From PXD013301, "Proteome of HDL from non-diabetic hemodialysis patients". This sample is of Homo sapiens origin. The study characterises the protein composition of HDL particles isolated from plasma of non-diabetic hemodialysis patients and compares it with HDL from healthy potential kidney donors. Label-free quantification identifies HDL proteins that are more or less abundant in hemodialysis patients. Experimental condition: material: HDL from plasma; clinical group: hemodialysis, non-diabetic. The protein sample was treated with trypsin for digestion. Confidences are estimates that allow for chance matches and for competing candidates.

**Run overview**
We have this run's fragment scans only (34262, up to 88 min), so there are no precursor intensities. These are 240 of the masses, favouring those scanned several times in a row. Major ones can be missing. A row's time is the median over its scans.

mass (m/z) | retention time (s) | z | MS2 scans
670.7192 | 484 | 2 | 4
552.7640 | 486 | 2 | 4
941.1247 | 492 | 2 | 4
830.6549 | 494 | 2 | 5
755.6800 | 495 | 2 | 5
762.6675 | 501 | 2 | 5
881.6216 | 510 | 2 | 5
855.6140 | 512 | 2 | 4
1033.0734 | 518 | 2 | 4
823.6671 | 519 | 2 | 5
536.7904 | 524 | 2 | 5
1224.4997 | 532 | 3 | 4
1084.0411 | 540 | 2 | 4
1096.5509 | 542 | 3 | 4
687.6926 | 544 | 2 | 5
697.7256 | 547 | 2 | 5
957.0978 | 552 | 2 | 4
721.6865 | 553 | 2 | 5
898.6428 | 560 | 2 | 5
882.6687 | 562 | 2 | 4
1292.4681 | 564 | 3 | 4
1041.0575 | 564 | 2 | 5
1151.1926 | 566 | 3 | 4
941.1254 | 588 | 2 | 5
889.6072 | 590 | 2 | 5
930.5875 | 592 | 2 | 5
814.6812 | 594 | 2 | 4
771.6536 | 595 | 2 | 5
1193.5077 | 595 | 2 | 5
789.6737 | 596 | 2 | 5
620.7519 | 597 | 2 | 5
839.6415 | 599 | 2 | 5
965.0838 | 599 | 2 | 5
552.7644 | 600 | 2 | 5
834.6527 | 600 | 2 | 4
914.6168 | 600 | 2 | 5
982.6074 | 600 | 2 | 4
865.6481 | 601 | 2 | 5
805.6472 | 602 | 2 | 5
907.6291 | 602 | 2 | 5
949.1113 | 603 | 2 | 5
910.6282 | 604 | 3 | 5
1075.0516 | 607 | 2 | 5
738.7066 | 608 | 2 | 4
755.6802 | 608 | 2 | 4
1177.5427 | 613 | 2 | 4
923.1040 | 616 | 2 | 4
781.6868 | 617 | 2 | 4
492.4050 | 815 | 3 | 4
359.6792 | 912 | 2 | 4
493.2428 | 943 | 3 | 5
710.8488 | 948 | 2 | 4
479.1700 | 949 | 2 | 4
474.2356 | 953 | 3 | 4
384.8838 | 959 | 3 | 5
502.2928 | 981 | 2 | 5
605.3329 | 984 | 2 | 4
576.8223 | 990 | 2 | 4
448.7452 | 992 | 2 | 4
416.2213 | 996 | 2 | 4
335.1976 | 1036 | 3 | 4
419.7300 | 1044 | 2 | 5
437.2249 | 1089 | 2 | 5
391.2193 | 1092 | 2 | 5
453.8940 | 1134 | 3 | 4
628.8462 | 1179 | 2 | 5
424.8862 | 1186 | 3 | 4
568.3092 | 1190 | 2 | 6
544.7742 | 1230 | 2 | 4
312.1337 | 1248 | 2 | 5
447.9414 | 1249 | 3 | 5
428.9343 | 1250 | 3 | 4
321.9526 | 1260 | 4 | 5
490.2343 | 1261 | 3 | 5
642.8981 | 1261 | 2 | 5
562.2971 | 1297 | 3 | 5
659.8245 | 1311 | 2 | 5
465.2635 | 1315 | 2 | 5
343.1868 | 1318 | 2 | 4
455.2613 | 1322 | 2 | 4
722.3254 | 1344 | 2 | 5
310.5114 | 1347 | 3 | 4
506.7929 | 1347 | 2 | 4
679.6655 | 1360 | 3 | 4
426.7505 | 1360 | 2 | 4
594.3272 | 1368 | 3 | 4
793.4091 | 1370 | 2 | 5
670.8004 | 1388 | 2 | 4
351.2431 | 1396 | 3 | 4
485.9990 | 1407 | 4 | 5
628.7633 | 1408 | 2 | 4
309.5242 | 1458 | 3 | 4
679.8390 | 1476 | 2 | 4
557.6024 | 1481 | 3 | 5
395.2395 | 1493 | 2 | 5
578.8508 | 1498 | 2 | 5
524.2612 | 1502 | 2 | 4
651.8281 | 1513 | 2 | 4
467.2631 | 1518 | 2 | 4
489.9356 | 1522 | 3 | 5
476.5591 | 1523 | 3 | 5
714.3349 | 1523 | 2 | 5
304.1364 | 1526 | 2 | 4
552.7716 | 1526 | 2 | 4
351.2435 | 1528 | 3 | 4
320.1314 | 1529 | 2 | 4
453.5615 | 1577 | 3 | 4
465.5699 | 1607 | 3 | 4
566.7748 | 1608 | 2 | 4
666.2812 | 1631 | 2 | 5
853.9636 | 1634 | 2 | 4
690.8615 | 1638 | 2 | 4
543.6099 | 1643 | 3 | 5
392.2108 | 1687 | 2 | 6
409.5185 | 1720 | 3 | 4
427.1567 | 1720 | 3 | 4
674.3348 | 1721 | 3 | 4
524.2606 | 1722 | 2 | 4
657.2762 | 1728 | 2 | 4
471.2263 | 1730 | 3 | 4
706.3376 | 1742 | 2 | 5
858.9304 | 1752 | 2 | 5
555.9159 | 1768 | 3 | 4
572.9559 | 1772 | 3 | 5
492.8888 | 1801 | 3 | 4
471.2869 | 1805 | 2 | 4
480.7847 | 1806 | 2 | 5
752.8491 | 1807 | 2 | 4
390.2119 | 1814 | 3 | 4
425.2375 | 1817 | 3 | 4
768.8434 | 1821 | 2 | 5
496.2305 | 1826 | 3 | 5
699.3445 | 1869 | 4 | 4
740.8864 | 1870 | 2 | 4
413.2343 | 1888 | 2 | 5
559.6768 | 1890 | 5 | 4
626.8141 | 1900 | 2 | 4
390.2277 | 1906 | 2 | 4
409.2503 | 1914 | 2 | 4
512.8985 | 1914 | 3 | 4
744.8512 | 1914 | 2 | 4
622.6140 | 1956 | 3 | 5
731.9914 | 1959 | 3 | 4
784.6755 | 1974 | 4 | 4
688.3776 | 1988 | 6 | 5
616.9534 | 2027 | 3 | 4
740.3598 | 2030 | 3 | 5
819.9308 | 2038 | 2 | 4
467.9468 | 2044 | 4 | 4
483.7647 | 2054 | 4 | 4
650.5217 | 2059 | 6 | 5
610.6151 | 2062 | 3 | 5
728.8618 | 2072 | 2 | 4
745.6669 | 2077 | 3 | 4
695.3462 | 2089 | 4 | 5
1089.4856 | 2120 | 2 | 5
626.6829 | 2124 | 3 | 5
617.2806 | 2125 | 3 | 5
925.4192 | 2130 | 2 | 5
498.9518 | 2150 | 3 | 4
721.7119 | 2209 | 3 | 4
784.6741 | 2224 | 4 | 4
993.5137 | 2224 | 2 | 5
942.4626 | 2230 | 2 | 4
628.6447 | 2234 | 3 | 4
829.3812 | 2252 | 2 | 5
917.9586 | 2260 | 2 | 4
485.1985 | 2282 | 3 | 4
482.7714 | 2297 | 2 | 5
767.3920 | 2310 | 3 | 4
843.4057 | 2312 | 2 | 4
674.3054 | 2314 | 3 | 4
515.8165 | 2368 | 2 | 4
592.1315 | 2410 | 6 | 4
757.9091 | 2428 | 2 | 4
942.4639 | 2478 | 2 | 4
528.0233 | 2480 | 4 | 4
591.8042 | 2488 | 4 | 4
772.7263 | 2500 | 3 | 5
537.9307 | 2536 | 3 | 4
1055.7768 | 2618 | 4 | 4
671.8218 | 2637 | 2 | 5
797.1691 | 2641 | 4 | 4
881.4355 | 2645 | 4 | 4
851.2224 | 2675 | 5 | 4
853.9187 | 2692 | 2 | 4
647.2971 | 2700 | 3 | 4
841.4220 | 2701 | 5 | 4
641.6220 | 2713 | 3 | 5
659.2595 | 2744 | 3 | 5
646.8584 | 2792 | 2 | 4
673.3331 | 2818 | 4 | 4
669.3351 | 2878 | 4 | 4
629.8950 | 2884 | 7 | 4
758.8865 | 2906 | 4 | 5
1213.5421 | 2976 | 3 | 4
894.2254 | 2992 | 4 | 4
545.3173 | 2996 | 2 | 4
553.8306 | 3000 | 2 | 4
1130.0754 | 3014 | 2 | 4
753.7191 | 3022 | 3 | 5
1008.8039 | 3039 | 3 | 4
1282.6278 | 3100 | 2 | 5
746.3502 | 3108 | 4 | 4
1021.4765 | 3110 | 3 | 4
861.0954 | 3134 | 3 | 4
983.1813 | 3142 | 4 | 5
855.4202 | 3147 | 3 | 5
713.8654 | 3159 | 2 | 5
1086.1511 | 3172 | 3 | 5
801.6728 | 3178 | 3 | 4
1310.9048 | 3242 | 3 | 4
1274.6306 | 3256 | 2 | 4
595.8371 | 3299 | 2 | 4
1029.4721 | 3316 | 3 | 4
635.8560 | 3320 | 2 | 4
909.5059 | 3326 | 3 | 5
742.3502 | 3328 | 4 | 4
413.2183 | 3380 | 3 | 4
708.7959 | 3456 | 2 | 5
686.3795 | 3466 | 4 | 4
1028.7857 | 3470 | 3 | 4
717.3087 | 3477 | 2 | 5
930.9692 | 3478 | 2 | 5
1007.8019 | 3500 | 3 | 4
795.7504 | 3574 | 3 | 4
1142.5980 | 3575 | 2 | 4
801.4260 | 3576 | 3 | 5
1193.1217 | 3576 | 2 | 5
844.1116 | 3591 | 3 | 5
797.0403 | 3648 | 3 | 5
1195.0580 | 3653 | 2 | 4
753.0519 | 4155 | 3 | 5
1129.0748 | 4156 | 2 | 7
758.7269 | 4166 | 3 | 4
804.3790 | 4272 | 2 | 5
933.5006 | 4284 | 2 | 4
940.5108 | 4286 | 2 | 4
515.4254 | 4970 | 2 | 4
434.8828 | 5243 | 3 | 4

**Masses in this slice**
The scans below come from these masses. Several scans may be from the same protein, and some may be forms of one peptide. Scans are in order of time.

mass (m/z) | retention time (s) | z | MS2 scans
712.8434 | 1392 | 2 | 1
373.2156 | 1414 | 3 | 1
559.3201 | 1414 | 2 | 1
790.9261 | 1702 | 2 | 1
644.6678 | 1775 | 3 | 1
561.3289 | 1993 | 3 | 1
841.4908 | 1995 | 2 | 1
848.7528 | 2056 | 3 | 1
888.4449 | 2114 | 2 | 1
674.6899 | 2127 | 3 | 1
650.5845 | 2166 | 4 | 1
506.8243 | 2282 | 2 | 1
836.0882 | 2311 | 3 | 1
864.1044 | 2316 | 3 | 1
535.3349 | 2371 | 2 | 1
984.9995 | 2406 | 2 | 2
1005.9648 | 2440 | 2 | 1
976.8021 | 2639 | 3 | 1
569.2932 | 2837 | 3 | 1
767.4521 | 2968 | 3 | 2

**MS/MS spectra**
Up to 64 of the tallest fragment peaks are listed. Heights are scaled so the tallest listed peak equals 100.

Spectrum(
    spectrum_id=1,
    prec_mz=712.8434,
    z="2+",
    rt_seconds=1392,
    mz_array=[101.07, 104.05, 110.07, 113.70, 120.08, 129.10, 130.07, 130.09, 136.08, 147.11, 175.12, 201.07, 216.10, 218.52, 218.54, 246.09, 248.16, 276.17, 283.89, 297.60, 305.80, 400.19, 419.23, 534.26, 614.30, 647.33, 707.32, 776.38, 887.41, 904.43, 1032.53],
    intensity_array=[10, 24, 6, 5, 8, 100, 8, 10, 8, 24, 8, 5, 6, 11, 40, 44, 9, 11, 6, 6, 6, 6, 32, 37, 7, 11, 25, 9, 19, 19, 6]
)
Assignments: 101.07 (imm(Q)); 104.05 (imm(M)); 120.08 (imm(F)); 129.10 (y1-H2O); 130.09 (y1-NH3); 147.11 (y1); 216.10 (int NT); 246.09 (b2); 248.16 (y2); 276.17 (int FK); 419.23 (y4); 534.26 (y5); 647.33 (y6); 776.38 (y7); 887.41 (y8-NH3); 904.43 (y8); 1032.53 (y9)
Call: MNFKQELN[Deamidated]GNTK
Certainty: firm
Protein: Apolipoprotein B-100 (APOB, P04114)

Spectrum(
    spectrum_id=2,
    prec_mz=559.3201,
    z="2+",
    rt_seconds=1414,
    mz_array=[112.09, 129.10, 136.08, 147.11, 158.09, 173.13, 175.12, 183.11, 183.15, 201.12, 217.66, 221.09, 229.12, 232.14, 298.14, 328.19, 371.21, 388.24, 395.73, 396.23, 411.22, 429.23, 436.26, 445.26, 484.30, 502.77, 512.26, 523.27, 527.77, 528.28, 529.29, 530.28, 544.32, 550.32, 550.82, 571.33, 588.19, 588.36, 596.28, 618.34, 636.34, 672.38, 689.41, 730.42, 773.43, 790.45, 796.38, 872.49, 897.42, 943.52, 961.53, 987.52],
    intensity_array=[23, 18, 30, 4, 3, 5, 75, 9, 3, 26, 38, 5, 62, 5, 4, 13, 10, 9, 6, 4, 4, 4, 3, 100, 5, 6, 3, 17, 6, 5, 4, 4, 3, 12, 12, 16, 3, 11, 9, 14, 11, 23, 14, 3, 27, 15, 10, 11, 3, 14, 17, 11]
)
Assignments: 112.09 (imm(R-NH3)); 158.09 (y1-NH3); 175.12 (y1); 201.12 (a2); 229.12 (b2); 328.19 (b3); 371.21 (y3-NH3); 388.24 (y3); 395.73 (y7++); 411.22 (b4-H2O); 429.23 (b4); 436.26 (y8-H2O++); 445.26 (y8++); 484.30 (y4-NH3); 502.77 (y9++); 530.28 (b5); 550.32 (p-H2O++); 550.82 (p-H2O++ iso1); 571.33 (y5-NH3); 588.36 (y5); 672.38 (y6-NH3); 689.41 (y6); 773.43 (y7-NH3); 790.45 (y7); 872.49 (y8-NH3); 943.52 (b9); 987.52 (y9-NH3)
Call: LDVTTSIGRR
Certainty: firm
Protein: Apolipoprotein B-100 (APOB, P04114)

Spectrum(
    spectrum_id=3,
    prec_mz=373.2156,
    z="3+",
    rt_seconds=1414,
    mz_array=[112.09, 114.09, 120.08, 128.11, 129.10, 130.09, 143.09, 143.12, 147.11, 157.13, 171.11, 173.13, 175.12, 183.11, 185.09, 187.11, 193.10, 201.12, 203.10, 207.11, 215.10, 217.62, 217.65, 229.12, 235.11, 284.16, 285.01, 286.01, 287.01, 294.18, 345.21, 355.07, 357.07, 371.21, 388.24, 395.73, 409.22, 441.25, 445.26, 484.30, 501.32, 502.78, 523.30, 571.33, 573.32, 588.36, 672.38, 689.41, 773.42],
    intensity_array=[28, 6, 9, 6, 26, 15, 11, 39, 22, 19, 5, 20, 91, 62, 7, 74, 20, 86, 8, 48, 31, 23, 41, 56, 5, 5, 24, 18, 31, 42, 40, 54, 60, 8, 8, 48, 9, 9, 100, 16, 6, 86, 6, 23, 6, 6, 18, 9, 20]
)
Same neutral mass as scan 2, in a different charge state and at about the same time. Recurring here: scan 2's b2, y1, y3, y5, y6, y7++, y8++ and y9++.
Assignments: 112.09 (imm(R-NH3)); 143.12 (int IG-CO); 171.11 (int IG); 175.12 (y1); 185.09 (int TT-H2O); 187.11 (int DV-CO); 201.12 (a2); 203.10 (int TT); 215.10 (int DV); 229.12 (b2); 345.21 (y6++); 371.21 (y3-NH3); 388.24 (y3); 395.73 (y7++); 445.26 (y8++); 484.30 (y4-NH3); 501.32 (y4); 502.78 (y9++); 571.33 (y5-NH3); 588.36 (y5); 672.38 (y6-NH3); 689.41 (y6); 773.42 (y7-NH3)
Call: LDVTTSIGRR
Certainty: firm
Protein: Apolipoprotein B-100 (APOB, P04114)

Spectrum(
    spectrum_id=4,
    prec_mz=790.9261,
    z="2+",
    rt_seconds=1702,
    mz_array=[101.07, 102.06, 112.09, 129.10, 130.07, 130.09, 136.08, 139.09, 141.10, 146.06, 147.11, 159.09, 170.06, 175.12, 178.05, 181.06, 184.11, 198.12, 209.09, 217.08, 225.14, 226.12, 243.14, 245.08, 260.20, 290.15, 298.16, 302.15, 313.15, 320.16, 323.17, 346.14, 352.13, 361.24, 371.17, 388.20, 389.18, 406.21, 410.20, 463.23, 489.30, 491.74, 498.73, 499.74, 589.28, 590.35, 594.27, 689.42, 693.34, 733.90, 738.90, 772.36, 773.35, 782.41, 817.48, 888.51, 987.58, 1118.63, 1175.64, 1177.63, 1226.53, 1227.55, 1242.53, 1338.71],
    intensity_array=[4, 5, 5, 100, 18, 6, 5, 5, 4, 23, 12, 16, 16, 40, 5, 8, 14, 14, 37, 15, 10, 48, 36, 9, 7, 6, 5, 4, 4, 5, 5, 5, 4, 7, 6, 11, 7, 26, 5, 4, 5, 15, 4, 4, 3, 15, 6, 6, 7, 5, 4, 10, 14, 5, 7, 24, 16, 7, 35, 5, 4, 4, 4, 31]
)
Assignments: 101.07 (imm(Q)); 129.10 (y1-H2O); 130.09 (y1-NH3); 136.08 (imm(Y)); 147.11 (y1); 225.14 (b2-H2O); 226.12 (b2-NH3); 243.14 (b2); 260.20 (y2); 352.13 (int YGM); 361.24 (y3); 388.20 (b3-H2O); 389.18 (b3-NH3); 406.21 (b3); 463.23 (b4); 489.30 (y4); 590.35 (y5); 594.27 (b5); 689.42 (y6); 693.34 (b6); 733.90 (y13++); 782.41 (p-NH3++); 817.48 (y7); 888.51 (y8); 987.58 (y9); 1118.63 (y10); 1175.64 (y11); 1338.71 (y12)
Call: NKYGMVAQVTQTLK
Certainty: firm
Protein: Apolipoprotein B-100 (APOB, P04114)

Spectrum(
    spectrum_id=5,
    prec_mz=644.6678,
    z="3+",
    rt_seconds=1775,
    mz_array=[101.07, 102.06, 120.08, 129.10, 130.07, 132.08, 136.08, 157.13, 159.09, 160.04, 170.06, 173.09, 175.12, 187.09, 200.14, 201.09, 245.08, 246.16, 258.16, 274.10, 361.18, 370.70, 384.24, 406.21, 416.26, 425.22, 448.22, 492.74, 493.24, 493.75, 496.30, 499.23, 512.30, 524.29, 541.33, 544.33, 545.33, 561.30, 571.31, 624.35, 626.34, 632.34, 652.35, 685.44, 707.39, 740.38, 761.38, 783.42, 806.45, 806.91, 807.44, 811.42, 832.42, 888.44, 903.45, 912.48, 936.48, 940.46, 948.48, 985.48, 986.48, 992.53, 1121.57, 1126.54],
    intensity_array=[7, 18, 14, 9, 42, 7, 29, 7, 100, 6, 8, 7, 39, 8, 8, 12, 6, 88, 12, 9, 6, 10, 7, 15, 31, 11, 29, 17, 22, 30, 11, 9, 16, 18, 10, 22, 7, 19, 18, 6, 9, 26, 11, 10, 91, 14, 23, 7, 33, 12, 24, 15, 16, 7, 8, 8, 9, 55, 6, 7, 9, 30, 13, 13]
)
Assignments: 101.07 (imm(Q)); 102.06 (imm(E)); 136.08 (imm(Y)); 159.09 (imm(W)); 173.09 (int AE-CO); 175.12 (y1); 201.09 (int AE); 370.70 (b6++); 384.24 (b3); 406.21 (b7++); 416.26 (y4); 512.30 (b4); 626.34 (b5); 707.39 (y6); 740.38 (b6); 806.45 (y7); 811.42 (b7); 888.44 (y15++); 940.46 (b8); 992.53 (y8); 1121.57 (y9); 1126.54 (b9)
Call: RNLQNNAEWVYQGAIR
Certainty: firm
Protein: Apolipoprotein B-100 (APOB, P04114)

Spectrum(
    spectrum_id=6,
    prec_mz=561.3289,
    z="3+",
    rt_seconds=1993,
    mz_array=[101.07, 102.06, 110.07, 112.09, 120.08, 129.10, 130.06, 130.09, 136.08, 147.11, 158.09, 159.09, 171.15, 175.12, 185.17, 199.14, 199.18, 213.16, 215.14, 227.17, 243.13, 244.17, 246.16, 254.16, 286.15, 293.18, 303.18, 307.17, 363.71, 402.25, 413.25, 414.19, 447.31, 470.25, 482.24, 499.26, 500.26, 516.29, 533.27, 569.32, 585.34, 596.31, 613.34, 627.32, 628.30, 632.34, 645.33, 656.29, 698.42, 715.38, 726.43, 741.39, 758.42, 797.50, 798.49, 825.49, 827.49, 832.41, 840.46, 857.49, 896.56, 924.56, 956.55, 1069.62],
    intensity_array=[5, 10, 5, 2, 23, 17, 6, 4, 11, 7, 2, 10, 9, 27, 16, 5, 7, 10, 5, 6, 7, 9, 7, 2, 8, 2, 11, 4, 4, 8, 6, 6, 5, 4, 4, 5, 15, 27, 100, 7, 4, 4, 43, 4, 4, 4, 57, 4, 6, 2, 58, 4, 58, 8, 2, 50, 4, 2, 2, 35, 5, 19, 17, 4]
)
Assignments: 101.07 (imm(Q)); 102.06 (imm(E)); 112.09 (imm(R-NH3)); 158.09 (y1-NH3); 171.15 (int VV-CO); 175.12 (y1); 185.17 (int IV-CO); 199.14 (int VV); 199.18 (int II-CO); 213.16 (int IV); 215.14 (int TI); 227.17 (int II); 243.13 (int LE); 286.15 (y2-NH3); 303.18 (y2); 307.17 (b5++); 363.71 (b6++); 402.25 (y3); 413.25 (b7++); 482.24 (b4-H2O); 499.26 (y4-NH3); 500.26 (b4); 516.29 (y4); 596.31 (b5-NH3); 613.34 (b5); 627.32 (y5-H2O); 628.30 (y5-NH3); 645.33 (y5); 726.43 (b6); 741.39 (y6-NH3); 758.42 (y6); 797.50 (a7); 825.49 (b7); 840.46 (y7-NH3); 857.49 (y7); 924.56 (b8); 956.55 (y8)
Call: NRQTIIVVLENVQR
Certainty: firm
Protein: Apolipoprotein B-100 (APOB, P04114)

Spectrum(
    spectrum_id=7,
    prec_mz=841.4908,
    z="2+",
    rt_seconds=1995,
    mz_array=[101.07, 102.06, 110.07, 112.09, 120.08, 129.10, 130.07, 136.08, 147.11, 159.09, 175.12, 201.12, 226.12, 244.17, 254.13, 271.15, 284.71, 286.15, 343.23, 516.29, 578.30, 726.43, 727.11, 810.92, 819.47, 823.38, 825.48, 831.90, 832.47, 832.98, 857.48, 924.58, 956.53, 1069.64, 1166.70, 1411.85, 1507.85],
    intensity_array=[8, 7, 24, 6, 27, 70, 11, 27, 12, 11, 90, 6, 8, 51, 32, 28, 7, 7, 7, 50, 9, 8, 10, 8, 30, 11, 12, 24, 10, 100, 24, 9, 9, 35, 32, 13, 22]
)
Same neutral mass as scan 6, in a different charge state and at about the same time. The peaks in common include scan 6's b6, b7, y1, y4 and y7.
Assignments: 101.07 (imm(Q)); 102.06 (imm(E)); 112.09 (imm(R-NH3)); 175.12 (y1); 254.13 (b2-NH3); 271.15 (b2); 286.15 (y2-NH3); 516.29 (y4); 726.43 (b6); 825.48 (b7); 832.47 (p-H2O++); 832.98 (p-NH3++); 857.48 (y7); 1069.64 (y9); 1166.70 (b10); 1411.85 (y12); 1507.85 (b13)
Call: NRQTIIVVLENVQR
Certainty: good
Protein: Apolipoprotein B-100 (APOB, P04114)

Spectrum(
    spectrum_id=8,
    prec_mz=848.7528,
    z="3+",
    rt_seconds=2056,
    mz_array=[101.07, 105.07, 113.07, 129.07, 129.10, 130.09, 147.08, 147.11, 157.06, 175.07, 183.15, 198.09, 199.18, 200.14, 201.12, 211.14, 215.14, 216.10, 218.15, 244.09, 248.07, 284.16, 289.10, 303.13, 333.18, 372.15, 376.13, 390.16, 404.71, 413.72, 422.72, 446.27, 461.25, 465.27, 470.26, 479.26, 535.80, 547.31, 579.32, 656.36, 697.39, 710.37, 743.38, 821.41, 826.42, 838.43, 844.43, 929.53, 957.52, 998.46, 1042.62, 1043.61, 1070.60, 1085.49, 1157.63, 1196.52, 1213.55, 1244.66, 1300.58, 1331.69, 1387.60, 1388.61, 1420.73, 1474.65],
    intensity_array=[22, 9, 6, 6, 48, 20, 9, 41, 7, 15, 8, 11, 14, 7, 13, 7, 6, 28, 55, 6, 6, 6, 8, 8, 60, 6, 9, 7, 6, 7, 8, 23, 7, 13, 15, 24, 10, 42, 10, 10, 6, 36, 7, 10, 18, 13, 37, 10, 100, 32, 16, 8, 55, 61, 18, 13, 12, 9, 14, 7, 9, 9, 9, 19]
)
Assignments: 101.07 (imm(Q)); 129.10 (y1-H2O); 130.09 (y1-NH3); 147.08 (int SS-CO); 147.11 (y1); 157.06 (int SS-H2O); 175.07 (int SS); 183.15 (int PL-CO); 198.09 (int SQ-H2O); 200.14 (y2-H2O); 201.12 (y2-NH3); 211.14 (int PL); 215.14 (int TL); 216.10 (int SQ); 218.15 (y2); 248.07 (int SC[Carbamidomethyl]); 289.10 (int C[Carbamidomethyl]Q); 303.13 (int SSQ); 333.18 (y3); 376.13 (int QSC[Carbamidomethyl]); 390.16 (int SSSQ); 413.72 (b8-H2O++); 422.72 (b8++); 470.26 (b9-H2O++); 479.26 (b9++); 535.80 (b10++); 547.31 (y5); 579.32 (b11++); 656.36 (b6); 710.37 (y6); 743.38 (b7); 821.41 (y7-NH3); 826.42 (b8-H2O); 838.43 (y7); 844.43 (b8); 929.53 (a9); 957.52 (b9); 998.46 (y8); 1070.60 (b10); 1085.49 (y9); 1157.63 (b11); 1196.52 (y10-NH3); 1213.55 (y10); 1244.66 (b12); 1300.58 (y11); 1331.69 (b13); 1387.60 (y12); 1388.61 (y12 iso1); 1474.65 (y13)
Call: GMTRPLSTLISSSQSC[Carbamidomethyl]QYTLDAK
Certainty: firm
Protein: Apolipoprotein B-100 (APOB, P04114)

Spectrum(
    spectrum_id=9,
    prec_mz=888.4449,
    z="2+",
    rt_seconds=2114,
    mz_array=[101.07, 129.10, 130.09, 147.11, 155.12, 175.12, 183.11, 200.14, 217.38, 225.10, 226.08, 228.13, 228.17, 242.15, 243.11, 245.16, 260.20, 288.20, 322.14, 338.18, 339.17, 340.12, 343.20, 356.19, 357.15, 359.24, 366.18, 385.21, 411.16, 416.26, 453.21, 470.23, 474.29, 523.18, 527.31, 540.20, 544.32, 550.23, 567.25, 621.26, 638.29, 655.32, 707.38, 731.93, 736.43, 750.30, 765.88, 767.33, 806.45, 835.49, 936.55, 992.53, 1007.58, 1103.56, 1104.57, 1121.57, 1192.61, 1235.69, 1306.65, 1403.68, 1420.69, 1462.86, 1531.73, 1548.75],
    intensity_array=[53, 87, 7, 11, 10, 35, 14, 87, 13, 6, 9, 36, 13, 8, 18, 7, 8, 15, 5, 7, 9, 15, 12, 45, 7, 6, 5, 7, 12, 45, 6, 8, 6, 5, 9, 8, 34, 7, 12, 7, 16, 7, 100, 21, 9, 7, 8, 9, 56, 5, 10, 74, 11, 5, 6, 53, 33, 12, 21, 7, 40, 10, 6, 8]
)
Compared with scan 5, the neutral mass is about 156.11 Da lighter. Shared peaks include that scan's y1, y4, y6, y7, y8 and y9. Moved by the same mass: scan 5's b3 to 228.13 (b2 here), b4 to 356.19 (b3 here), b5 to 470.23 (b4 here), b7 to 655.32 (b6 here).
Assignments: 101.07 (imm(Q)); 175.12 (y1); 200.14 (a2); 228.13 (b2); 242.15 (int LQ); 243.11 (int QN); 288.20 (y2); 338.18 (b3-H2O); 339.17 (b3-NH3); 356.19 (b3); 357.15 (int QNN); 359.24 (y3); 416.26 (y4); 453.21 (b4-NH3); 470.23 (b4); 544.32 (y5); 567.25 (b5-NH3); 638.29 (b6-NH3); 655.32 (b6); 707.38 (y6); 765.88 (y13-H2O++); 767.33 (b7-NH3); 806.45 (y7); 992.53 (y8); 1103.56 (y9-H2O); 1121.57 (y9); 1192.61 (y10); 1306.65 (y11); 1420.69 (y12); 1531.73 (y13-NH3); 1548.75 (y13)
Call: NLQNNAEWVYQGAIR
Certainty: firm
Protein: Apolipoprotein B-100 (APOB, P04114)

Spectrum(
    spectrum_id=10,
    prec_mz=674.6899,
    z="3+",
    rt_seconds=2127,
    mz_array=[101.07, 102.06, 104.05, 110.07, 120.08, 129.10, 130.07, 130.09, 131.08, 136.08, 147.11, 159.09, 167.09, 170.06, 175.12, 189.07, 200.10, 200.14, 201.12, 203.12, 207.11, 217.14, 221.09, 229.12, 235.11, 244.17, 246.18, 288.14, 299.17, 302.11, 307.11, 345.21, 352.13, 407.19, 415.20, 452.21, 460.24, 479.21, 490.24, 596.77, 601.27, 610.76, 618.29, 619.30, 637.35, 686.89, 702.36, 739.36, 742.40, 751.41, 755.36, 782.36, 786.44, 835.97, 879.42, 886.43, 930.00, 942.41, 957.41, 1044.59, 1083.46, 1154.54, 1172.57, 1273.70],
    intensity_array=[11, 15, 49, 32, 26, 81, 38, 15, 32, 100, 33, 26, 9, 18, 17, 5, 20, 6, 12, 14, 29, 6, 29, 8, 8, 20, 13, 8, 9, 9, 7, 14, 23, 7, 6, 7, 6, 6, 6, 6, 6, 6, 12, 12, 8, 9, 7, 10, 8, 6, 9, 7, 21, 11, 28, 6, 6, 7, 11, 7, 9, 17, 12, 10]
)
Assignments: 101.07 (imm(Q)); 102.06 (imm(E)); 104.05 (imm(M)); 129.10 (y1-H2O); 130.09 (y1-NH3); 136.08 (imm(Y)); 147.11 (y1); 221.09 (b2); 244.17 (y2); 288.14 (int GMV); 299.17 (int VAQ); 345.21 (y3); 352.13 (b3); 460.24 (y4); 637.35 (y11++); 686.89 (y12++); 742.40 (y13-NH3++); 786.44 (y14++); 835.97 (y15++); 930.00 (y17++); 1044.59 (y9); 1273.70 (y11)
Call: YGMVAQVTQTLKLEDTPK
Certainty: firm
Protein: Apolipoprotein B-100 (APOB, P04114)

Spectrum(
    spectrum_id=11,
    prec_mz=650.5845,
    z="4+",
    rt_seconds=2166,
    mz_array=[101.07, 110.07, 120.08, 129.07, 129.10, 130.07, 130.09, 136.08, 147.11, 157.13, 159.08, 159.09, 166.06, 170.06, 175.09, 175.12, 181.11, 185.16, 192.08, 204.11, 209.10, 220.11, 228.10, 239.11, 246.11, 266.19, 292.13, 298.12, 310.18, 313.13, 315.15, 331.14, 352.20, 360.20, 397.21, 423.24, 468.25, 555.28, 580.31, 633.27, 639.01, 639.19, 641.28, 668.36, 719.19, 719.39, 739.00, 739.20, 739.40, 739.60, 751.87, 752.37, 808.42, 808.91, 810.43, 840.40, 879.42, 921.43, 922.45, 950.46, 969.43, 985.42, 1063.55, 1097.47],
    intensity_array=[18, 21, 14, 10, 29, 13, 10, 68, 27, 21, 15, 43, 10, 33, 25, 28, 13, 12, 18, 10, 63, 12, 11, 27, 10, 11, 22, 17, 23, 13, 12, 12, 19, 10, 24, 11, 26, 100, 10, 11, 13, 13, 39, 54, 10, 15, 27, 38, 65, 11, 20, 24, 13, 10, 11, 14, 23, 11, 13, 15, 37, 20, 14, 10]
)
Assignments: 101.07 (a2); 110.07 (imm(H)); 129.07 (b2); 129.10 (y1-H2O); 130.09 (y1-NH3); 136.08 (imm(Y)); 147.11 (y1); 228.10 (int SSA-H2O); 246.11 (int SSA); 292.13 (b3); 310.18 (y2); 397.21 (y3); 468.25 (y4); 555.28 (y5); 668.36 (y6); 739.40 (y7); 751.87 (b13++); 752.37 (b13++ iso1); 808.42 (b14++); 810.43 (y8); 922.45 (b17-NH3++)
Call: GAYQNNEIKHIYAISSAALSASYK
Certainty: firm
Protein: Apolipoprotein B-100 (APOB, P04114)

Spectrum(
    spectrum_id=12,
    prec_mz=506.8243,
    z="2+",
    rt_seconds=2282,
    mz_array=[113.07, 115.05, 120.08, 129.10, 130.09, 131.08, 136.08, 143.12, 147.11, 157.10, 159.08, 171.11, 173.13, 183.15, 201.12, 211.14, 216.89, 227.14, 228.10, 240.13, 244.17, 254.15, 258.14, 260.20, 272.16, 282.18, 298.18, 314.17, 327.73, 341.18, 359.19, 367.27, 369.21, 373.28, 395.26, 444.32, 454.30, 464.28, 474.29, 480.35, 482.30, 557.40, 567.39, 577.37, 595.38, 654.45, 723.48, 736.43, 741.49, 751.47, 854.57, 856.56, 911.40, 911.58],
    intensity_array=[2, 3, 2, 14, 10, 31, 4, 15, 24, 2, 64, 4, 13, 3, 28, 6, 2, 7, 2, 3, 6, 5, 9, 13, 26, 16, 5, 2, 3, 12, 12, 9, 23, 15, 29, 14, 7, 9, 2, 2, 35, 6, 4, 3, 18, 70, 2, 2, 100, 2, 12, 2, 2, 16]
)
Assignments: 129.10 (y1-H2O); 130.09 (y1-NH3); 131.08 (a2); 143.12 (int GI-CO); 147.11 (y1); 159.08 (b2); 171.11 (int GI); 173.13 (int IS-CO); 183.15 (int PL-CO); 201.12 (int IS); 211.14 (int PL); 240.13 (int GIS-H2O); 244.17 (a3); 254.15 (b3-H2O); 258.14 (int GIS); 260.20 (y2); 272.16 (b3); 282.18 (int PLA); 298.18 (int ISP); 327.73 (y6++); 341.18 (b4-H2O); 359.19 (b4); 369.21 (int SPLA); 373.28 (y3); 395.26 (int PLAL); 444.32 (y4); 557.40 (y5); 654.45 (y6); 723.48 (y7-H2O); 741.49 (y7); 854.57 (y8); 911.58 (y9)
Call: TGISPLALIK
Certainty: firm
Protein: Apolipoprotein B-100 (APOB, P04114)

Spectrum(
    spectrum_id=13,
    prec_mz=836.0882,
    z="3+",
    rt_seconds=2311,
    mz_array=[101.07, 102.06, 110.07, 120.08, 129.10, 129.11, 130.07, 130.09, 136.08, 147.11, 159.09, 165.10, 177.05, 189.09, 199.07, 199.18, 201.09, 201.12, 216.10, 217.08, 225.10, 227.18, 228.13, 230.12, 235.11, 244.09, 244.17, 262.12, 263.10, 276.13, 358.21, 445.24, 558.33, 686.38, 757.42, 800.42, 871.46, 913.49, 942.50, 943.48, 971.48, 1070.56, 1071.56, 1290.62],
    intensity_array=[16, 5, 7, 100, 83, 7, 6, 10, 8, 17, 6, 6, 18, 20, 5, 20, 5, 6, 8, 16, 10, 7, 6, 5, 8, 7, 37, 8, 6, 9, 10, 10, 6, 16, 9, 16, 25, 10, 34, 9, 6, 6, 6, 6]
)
Assignments: 101.07 (imm(Q)); 102.06 (imm(E)); 120.08 (imm(F)); 129.10 (y1-H2O); 130.09 (y1-NH3); 147.11 (y1); 189.09 (int ES-CO); 199.07 (int ES-H2O); 201.12 (int LS); 216.10 (a2); 217.08 (int ES); 228.13 (int LN); 230.12 (b4++); 235.11 (int FD-CO); 244.09 (b2); 244.17 (y2); 262.12 (int NF); 263.10 (int FD); 276.13 (int FQ); 358.21 (y3); 445.24 (y4); 558.33 (y5); 686.38 (y6); 757.42 (y7); 800.42 (b7); 871.46 (y8); 913.49 (b8); 942.50 (y9); 1070.56 (y10); 1071.56 (y10 iso1)
Call: [Carbamidomethyl]-GESKLEVLNFDFQANAQLSNPK
Certainty: tentative
Other candidates: GE[Carbamidomethyl]SKLEVLNFDFQANAQLSNPK [speculative]
Positional isomers that this scan does not fully resolve.
Protein: Apolipoprotein B-100 (APOB, P04114), if the peptide is right

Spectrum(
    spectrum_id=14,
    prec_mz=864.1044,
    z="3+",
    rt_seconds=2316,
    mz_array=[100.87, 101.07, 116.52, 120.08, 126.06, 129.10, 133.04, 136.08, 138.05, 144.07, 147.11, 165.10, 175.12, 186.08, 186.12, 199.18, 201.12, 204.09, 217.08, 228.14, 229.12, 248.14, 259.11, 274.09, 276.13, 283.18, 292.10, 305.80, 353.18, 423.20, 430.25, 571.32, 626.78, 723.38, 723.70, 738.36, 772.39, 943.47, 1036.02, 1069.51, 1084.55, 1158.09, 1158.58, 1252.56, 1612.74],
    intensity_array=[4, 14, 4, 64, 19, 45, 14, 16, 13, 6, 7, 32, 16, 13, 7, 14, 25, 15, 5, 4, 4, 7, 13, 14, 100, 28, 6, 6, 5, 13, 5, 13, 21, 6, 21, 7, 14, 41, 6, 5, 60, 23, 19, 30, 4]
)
Assignments: 101.07 (imm(Q)); 120.08 (imm(F)); 133.04 (imm(C(cam))); 136.08 (imm(Y)); 175.12 (y1); 186.12 (int GK); 248.14 (a2); 259.11 (b2-NH3); 276.13 (b2); 283.18 (int PGK); 423.20 (b3); 430.25 (int FPGK); 772.39 (y19+++); 943.47 (y15++); 1036.02 (y17++); 1069.51 (y8); 1084.55 (y18++); 1158.09 (y19++)
Call: FQFPGKPGIYTREELC[Carbamidomethyl]TMFIR
Certainty: good
Protein: Apolipoprotein B-100 (APOB, P04114)

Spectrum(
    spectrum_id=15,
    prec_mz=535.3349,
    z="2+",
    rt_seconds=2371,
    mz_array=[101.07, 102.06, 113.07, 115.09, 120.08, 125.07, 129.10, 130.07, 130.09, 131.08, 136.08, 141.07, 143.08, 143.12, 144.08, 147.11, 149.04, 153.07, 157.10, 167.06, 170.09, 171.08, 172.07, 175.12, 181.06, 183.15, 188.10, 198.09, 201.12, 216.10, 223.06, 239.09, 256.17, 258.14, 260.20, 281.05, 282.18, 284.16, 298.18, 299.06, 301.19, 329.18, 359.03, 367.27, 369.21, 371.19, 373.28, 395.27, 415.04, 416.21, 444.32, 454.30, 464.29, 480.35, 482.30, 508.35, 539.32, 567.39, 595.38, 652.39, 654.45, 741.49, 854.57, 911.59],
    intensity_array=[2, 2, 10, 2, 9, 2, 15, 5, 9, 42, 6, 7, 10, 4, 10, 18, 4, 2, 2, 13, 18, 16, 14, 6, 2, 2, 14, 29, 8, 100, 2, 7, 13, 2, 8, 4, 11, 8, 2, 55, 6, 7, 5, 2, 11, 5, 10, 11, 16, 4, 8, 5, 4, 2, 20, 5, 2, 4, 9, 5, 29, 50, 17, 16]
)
Relative to scan 12, this peptide measures about 57.02 Da heavier. The peaks in common include that scan's y1, y2, y3, y4, y6, y7, y8 and y9. Moved by the same mass: scan 12's b2 to 216.10, b3 to 329.18, b4 to 416.21.
Assignments: 129.10 (y1-H2O); 130.09 (y1-NH3); 131.08 (a1); 147.11 (y1); 188.10 (a2); 198.09 (b2-H2O); 201.12 (int IS); 216.10 (b2); 258.14 (int GIS); 260.20 (y2); 282.18 (int PLA); 298.18 (int ISP); 301.19 (a3); 329.18 (b3); 369.21 (int SPLA); 373.28 (y3); 395.27 (int PLAL); 416.21 (b4); 444.32 (y4); 508.35 (int PLALI); 654.45 (y6); 741.49 (y7); 854.57 (y8); 911.59 (y9)
Call: [Carbamidomethyl]-TGISPLALIK
Certainty: good
Protein: Apolipoprotein B-100 (APOB, P04114)

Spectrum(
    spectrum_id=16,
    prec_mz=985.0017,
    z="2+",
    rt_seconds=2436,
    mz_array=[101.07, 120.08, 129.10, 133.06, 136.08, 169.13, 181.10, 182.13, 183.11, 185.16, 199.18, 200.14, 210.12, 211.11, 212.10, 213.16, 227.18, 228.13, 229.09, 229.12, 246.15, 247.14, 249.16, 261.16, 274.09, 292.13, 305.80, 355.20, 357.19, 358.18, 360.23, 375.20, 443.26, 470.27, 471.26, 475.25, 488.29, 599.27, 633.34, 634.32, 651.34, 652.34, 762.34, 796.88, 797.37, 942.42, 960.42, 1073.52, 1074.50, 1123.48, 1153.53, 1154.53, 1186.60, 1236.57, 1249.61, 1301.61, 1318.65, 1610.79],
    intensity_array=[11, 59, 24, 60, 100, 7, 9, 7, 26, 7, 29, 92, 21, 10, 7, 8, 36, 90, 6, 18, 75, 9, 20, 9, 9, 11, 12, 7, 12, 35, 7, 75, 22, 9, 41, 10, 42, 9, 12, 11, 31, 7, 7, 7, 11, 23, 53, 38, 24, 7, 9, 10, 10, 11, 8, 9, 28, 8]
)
Assignments: 101.07 (a1); 120.08 (imm(F)); 133.06 (y1); 136.08 (imm(Y)); 199.18 (int IL-CO); 200.14 (a2); 210.12 (b2-H2O); 211.11 (b2-NH3); 227.18 (int IL); 228.13 (b2); 229.12 (y2-NH3); 246.15 (y2); 247.14 (int VF); 261.16 (int FL); 355.20 (int PEK); 357.19 (b3-H2O); 358.18 (b3-NH3); 360.23 (int VFL); 375.20 (b3); 470.27 (b4-H2O); 471.26 (b4-NH3); 475.25 (int PTYI); 488.29 (b4); 599.27 (int PEKDE); 633.34 (b5-H2O); 634.32 (b5-NH3); 651.34 (b5); 796.88 (b13-H2O++); 797.37 (b13-NH3++); 1249.61 (b10); 1301.61 (y11-NH3); 1318.65 (y11); 1610.79 (b13)
Call: QVFLYPEKDEPTYILN
Certainty: firm
Protein: Apolipoprotein B-100 (APOB, P04114)

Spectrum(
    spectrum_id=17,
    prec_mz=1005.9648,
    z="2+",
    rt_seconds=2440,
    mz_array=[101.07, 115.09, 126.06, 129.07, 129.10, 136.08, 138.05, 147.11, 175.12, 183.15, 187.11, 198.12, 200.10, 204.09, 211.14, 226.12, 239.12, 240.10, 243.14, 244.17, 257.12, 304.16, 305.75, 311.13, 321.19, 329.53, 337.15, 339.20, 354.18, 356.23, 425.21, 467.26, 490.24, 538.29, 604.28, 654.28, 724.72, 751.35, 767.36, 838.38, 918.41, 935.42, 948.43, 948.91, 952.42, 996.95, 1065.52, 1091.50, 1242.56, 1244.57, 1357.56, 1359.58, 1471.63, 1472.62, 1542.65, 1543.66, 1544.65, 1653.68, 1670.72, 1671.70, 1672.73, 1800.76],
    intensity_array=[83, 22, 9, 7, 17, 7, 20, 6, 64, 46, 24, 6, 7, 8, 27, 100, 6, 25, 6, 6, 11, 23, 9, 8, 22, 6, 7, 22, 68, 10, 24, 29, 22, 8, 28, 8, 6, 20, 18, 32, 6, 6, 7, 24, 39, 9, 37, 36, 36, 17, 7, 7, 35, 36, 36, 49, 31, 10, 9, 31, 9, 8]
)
Assignments: none
Call: none found

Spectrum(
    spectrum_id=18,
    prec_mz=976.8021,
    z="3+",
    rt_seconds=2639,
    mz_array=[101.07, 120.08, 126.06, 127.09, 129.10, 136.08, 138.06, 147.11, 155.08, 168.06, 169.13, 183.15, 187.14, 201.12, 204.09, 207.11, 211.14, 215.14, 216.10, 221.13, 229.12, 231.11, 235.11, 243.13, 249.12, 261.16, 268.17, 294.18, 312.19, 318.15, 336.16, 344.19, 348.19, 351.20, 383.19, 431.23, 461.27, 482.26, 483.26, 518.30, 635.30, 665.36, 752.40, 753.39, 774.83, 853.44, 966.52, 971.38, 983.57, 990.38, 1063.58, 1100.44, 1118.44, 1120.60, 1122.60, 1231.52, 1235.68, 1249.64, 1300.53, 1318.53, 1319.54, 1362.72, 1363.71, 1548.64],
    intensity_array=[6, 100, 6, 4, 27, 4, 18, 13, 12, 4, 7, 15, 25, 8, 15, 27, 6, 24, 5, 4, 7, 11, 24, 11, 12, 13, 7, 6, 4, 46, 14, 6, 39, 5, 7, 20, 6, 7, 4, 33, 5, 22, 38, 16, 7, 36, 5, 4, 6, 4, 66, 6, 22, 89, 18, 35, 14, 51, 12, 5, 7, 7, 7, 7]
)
Assignments: 101.07 (imm(Q)); 120.08 (imm(F)); 127.09 (int GP-CO); 129.10 (y1-H2O); 147.11 (y1); 155.08 (int GP); 183.15 (int PL-CO); 187.14 (int TI-CO); 201.12 (int IS); 207.11 (a2); 211.14 (int PL); 215.14 (int TI); 216.10 (int SQ); 221.13 (int FT-CO); 231.11 (int FT-H2O); 235.11 (b2); 243.13 (int IE); 249.12 (int FT); 261.16 (y2); 268.17 (int GPL); 294.18 (int PLT-H2O); 312.19 (int PLT); 318.15 (int SFT-H2O); 336.16 (int SFT); 348.19 (y3); 461.27 (y4); 518.30 (y5); 665.36 (y6); 752.40 (y7); 774.83 (b14-H2O++); 853.44 (y8); 966.52 (y9); 990.38 (b9); 1063.58 (y10); 1100.44 (b10-H2O); 1118.44 (b10); 1120.60 (y11); 1231.52 (b11); 1249.64 (y12); 1300.53 (b12-H2O); 1362.72 (y13); 1363.71 (y13 iso1)
Call: FSDEGTHESQISFTIEGPLTSFGLSNK
Certainty: firm
Protein: Apolipoprotein B-100 (APOB, P04114)

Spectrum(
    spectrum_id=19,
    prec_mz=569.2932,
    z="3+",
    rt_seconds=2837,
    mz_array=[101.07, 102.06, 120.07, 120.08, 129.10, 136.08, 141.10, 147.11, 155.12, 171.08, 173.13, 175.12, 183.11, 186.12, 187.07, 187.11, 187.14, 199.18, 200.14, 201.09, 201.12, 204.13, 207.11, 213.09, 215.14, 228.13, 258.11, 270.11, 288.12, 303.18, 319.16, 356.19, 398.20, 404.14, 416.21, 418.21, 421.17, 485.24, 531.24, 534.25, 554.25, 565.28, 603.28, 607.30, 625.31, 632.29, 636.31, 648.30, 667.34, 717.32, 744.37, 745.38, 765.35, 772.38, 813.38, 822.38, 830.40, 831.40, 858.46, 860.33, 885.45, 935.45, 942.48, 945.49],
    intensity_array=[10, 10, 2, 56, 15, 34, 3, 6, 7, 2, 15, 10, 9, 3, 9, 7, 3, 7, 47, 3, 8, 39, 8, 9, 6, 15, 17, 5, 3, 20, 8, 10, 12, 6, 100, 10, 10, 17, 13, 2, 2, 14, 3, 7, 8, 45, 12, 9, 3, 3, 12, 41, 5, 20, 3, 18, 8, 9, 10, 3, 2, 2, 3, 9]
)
Assignments: 101.07 (imm(Q)); 102.06 (imm(E)); 129.10 (y1-H2O); 136.08 (imm(Y)); 147.11 (y1); 173.13 (int LS-CO); 183.11 (int LS-H2O); 186.12 (y2-H2O); 187.11 (y2-NH3); 187.14 (int LT-CO); 200.14 (a2); 201.12 (int LS); 204.13 (y2); 213.09 (int DP); 215.14 (int LT); 228.13 (b2); 258.11 (int QE); 270.11 (int PDG); 319.16 (y3); 356.19 (b3); 398.20 (y4-H2O); 416.21 (y4); 421.17 (int QEY); 485.24 (b4); 531.24 (y5); 632.29 (y6); 648.30 (b5); 745.38 (y7); 830.40 (b7-H2O); 831.40 (b7-NH3); 858.46 (y8); 945.49 (y9)
Call: NIQEYLSILTDPDGK
Certainty: firm
Protein: Apolipoprotein B-100 (APOB, P04114)

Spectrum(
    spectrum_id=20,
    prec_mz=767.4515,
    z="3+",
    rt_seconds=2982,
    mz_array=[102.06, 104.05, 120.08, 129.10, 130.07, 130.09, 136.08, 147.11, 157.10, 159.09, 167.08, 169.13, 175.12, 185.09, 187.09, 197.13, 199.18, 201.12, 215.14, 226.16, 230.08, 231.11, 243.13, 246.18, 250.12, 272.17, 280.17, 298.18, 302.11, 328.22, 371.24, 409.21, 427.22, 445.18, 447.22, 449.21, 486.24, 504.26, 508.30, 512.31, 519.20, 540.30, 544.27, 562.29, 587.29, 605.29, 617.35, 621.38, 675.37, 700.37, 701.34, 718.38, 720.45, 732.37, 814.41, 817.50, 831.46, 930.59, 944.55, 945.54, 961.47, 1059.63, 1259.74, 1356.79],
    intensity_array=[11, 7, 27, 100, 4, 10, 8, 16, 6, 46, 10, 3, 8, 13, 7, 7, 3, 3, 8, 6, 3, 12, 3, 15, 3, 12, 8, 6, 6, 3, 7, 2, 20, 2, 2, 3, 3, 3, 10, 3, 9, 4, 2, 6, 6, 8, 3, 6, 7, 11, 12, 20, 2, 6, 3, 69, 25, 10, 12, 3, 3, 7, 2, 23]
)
Assignments: 102.06 (imm(E)); 129.10 (a1); 136.08 (imm(Y)); 157.10 (b1); 167.08 (int PS-H2O); 169.13 (int PV-CO); 175.12 (y1); 185.09 (int PS); 197.13 (int PV); 201.12 (int SL); 215.14 (int TL); 226.16 (a2); 243.13 (int LE); 272.17 (y2); 280.17 (int LPS-H2O); 298.18 (int LPS); 328.22 (int TLI); 371.24 (y3); 427.22 (int PSLE); 486.24 (b4-H2O); 508.30 (y4); 540.30 (int PSLEL); 562.29 (int PSYTL); 587.29 (b5-H2O); 605.29 (b5); 621.38 (y5); 675.37 (int PSYTLI); 700.37 (b6-H2O); 718.38 (b6); 720.45 (y6); 817.50 (y7); 831.46 (b7); 930.59 (y8); 1059.63 (y9); 1259.74 (y11); 1356.79 (y12)
Call: [Carbamidomethyl]-VPSYTLILPSLELPVLHVPR
Certainty: fair
Protein: Apolipoprotein B-100 (APOB, P04114), if the peptide is right

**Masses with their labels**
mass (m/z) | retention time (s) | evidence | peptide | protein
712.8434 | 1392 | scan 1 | MNFKQELN[Deamidated]GNTK | APOB
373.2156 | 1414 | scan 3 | LDVTTSIGRR | APOB
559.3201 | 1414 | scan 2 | LDVTTSIGRR | APOB
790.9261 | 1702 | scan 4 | NKYGMVAQVTQTLK | APOB
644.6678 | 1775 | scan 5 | RNLQNNAEWVYQGAIR | APOB
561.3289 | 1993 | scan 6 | NRQTIIVVLENVQR | APOB
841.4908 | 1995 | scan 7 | NRQTIIVVLENVQR | APOB
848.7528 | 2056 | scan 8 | GMTRPLSTLISSSQSC[Carbamidomethyl]QYTLDAK | APOB
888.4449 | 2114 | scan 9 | NLQNNAEWVYQGAIR | APOB
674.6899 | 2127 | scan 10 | YGMVAQVTQTLKLEDTPK | APOB
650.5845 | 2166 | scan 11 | GAYQNNEIKHIYAISSAALSASYK | APOB
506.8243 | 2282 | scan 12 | TGISPLALIK | APOB
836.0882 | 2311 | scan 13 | [Carbamidomethyl]-GESKLEVLNFDFQANAQLSNPK (uncertain) | APOB, if the peptide is right
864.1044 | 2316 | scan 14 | FQFPGKPGIYTREELC[Carbamidomethyl]TMFIR | APOB
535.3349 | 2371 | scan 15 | [Carbamidomethyl]-TGISPLALIK | APOB
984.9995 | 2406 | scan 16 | QVFLYPEKDEPTYILN | APOB
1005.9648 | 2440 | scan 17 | no label | -
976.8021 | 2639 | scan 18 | FSDEGTHESQISFTIEGPLTSFGLSNK | APOB
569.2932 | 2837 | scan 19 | NIQEYLSILTDPDGK | APOB
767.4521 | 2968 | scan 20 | [Carbamidomethyl]-VPSYTLILPSLELPVLHVPR (uncertain) | APOB, if the peptide is right

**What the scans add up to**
- Scans 1, 2, 3, 4, 5, 6, 7, 8, 9, 10, 11, 12, 14, 15, 16, 18 and 19: 14 peptides of Apolipoprotein B-100 (APOB, P04114). These scans cover residues 140-155, 220-252, 274-293, 1829-1852, 2084-2097, 2936-2962, 3438-3449, 3690-3699, 4106-4121, 4202-4222 and 4447-4461 of its 4563 residues. Scans 13 and 20 may belong here too.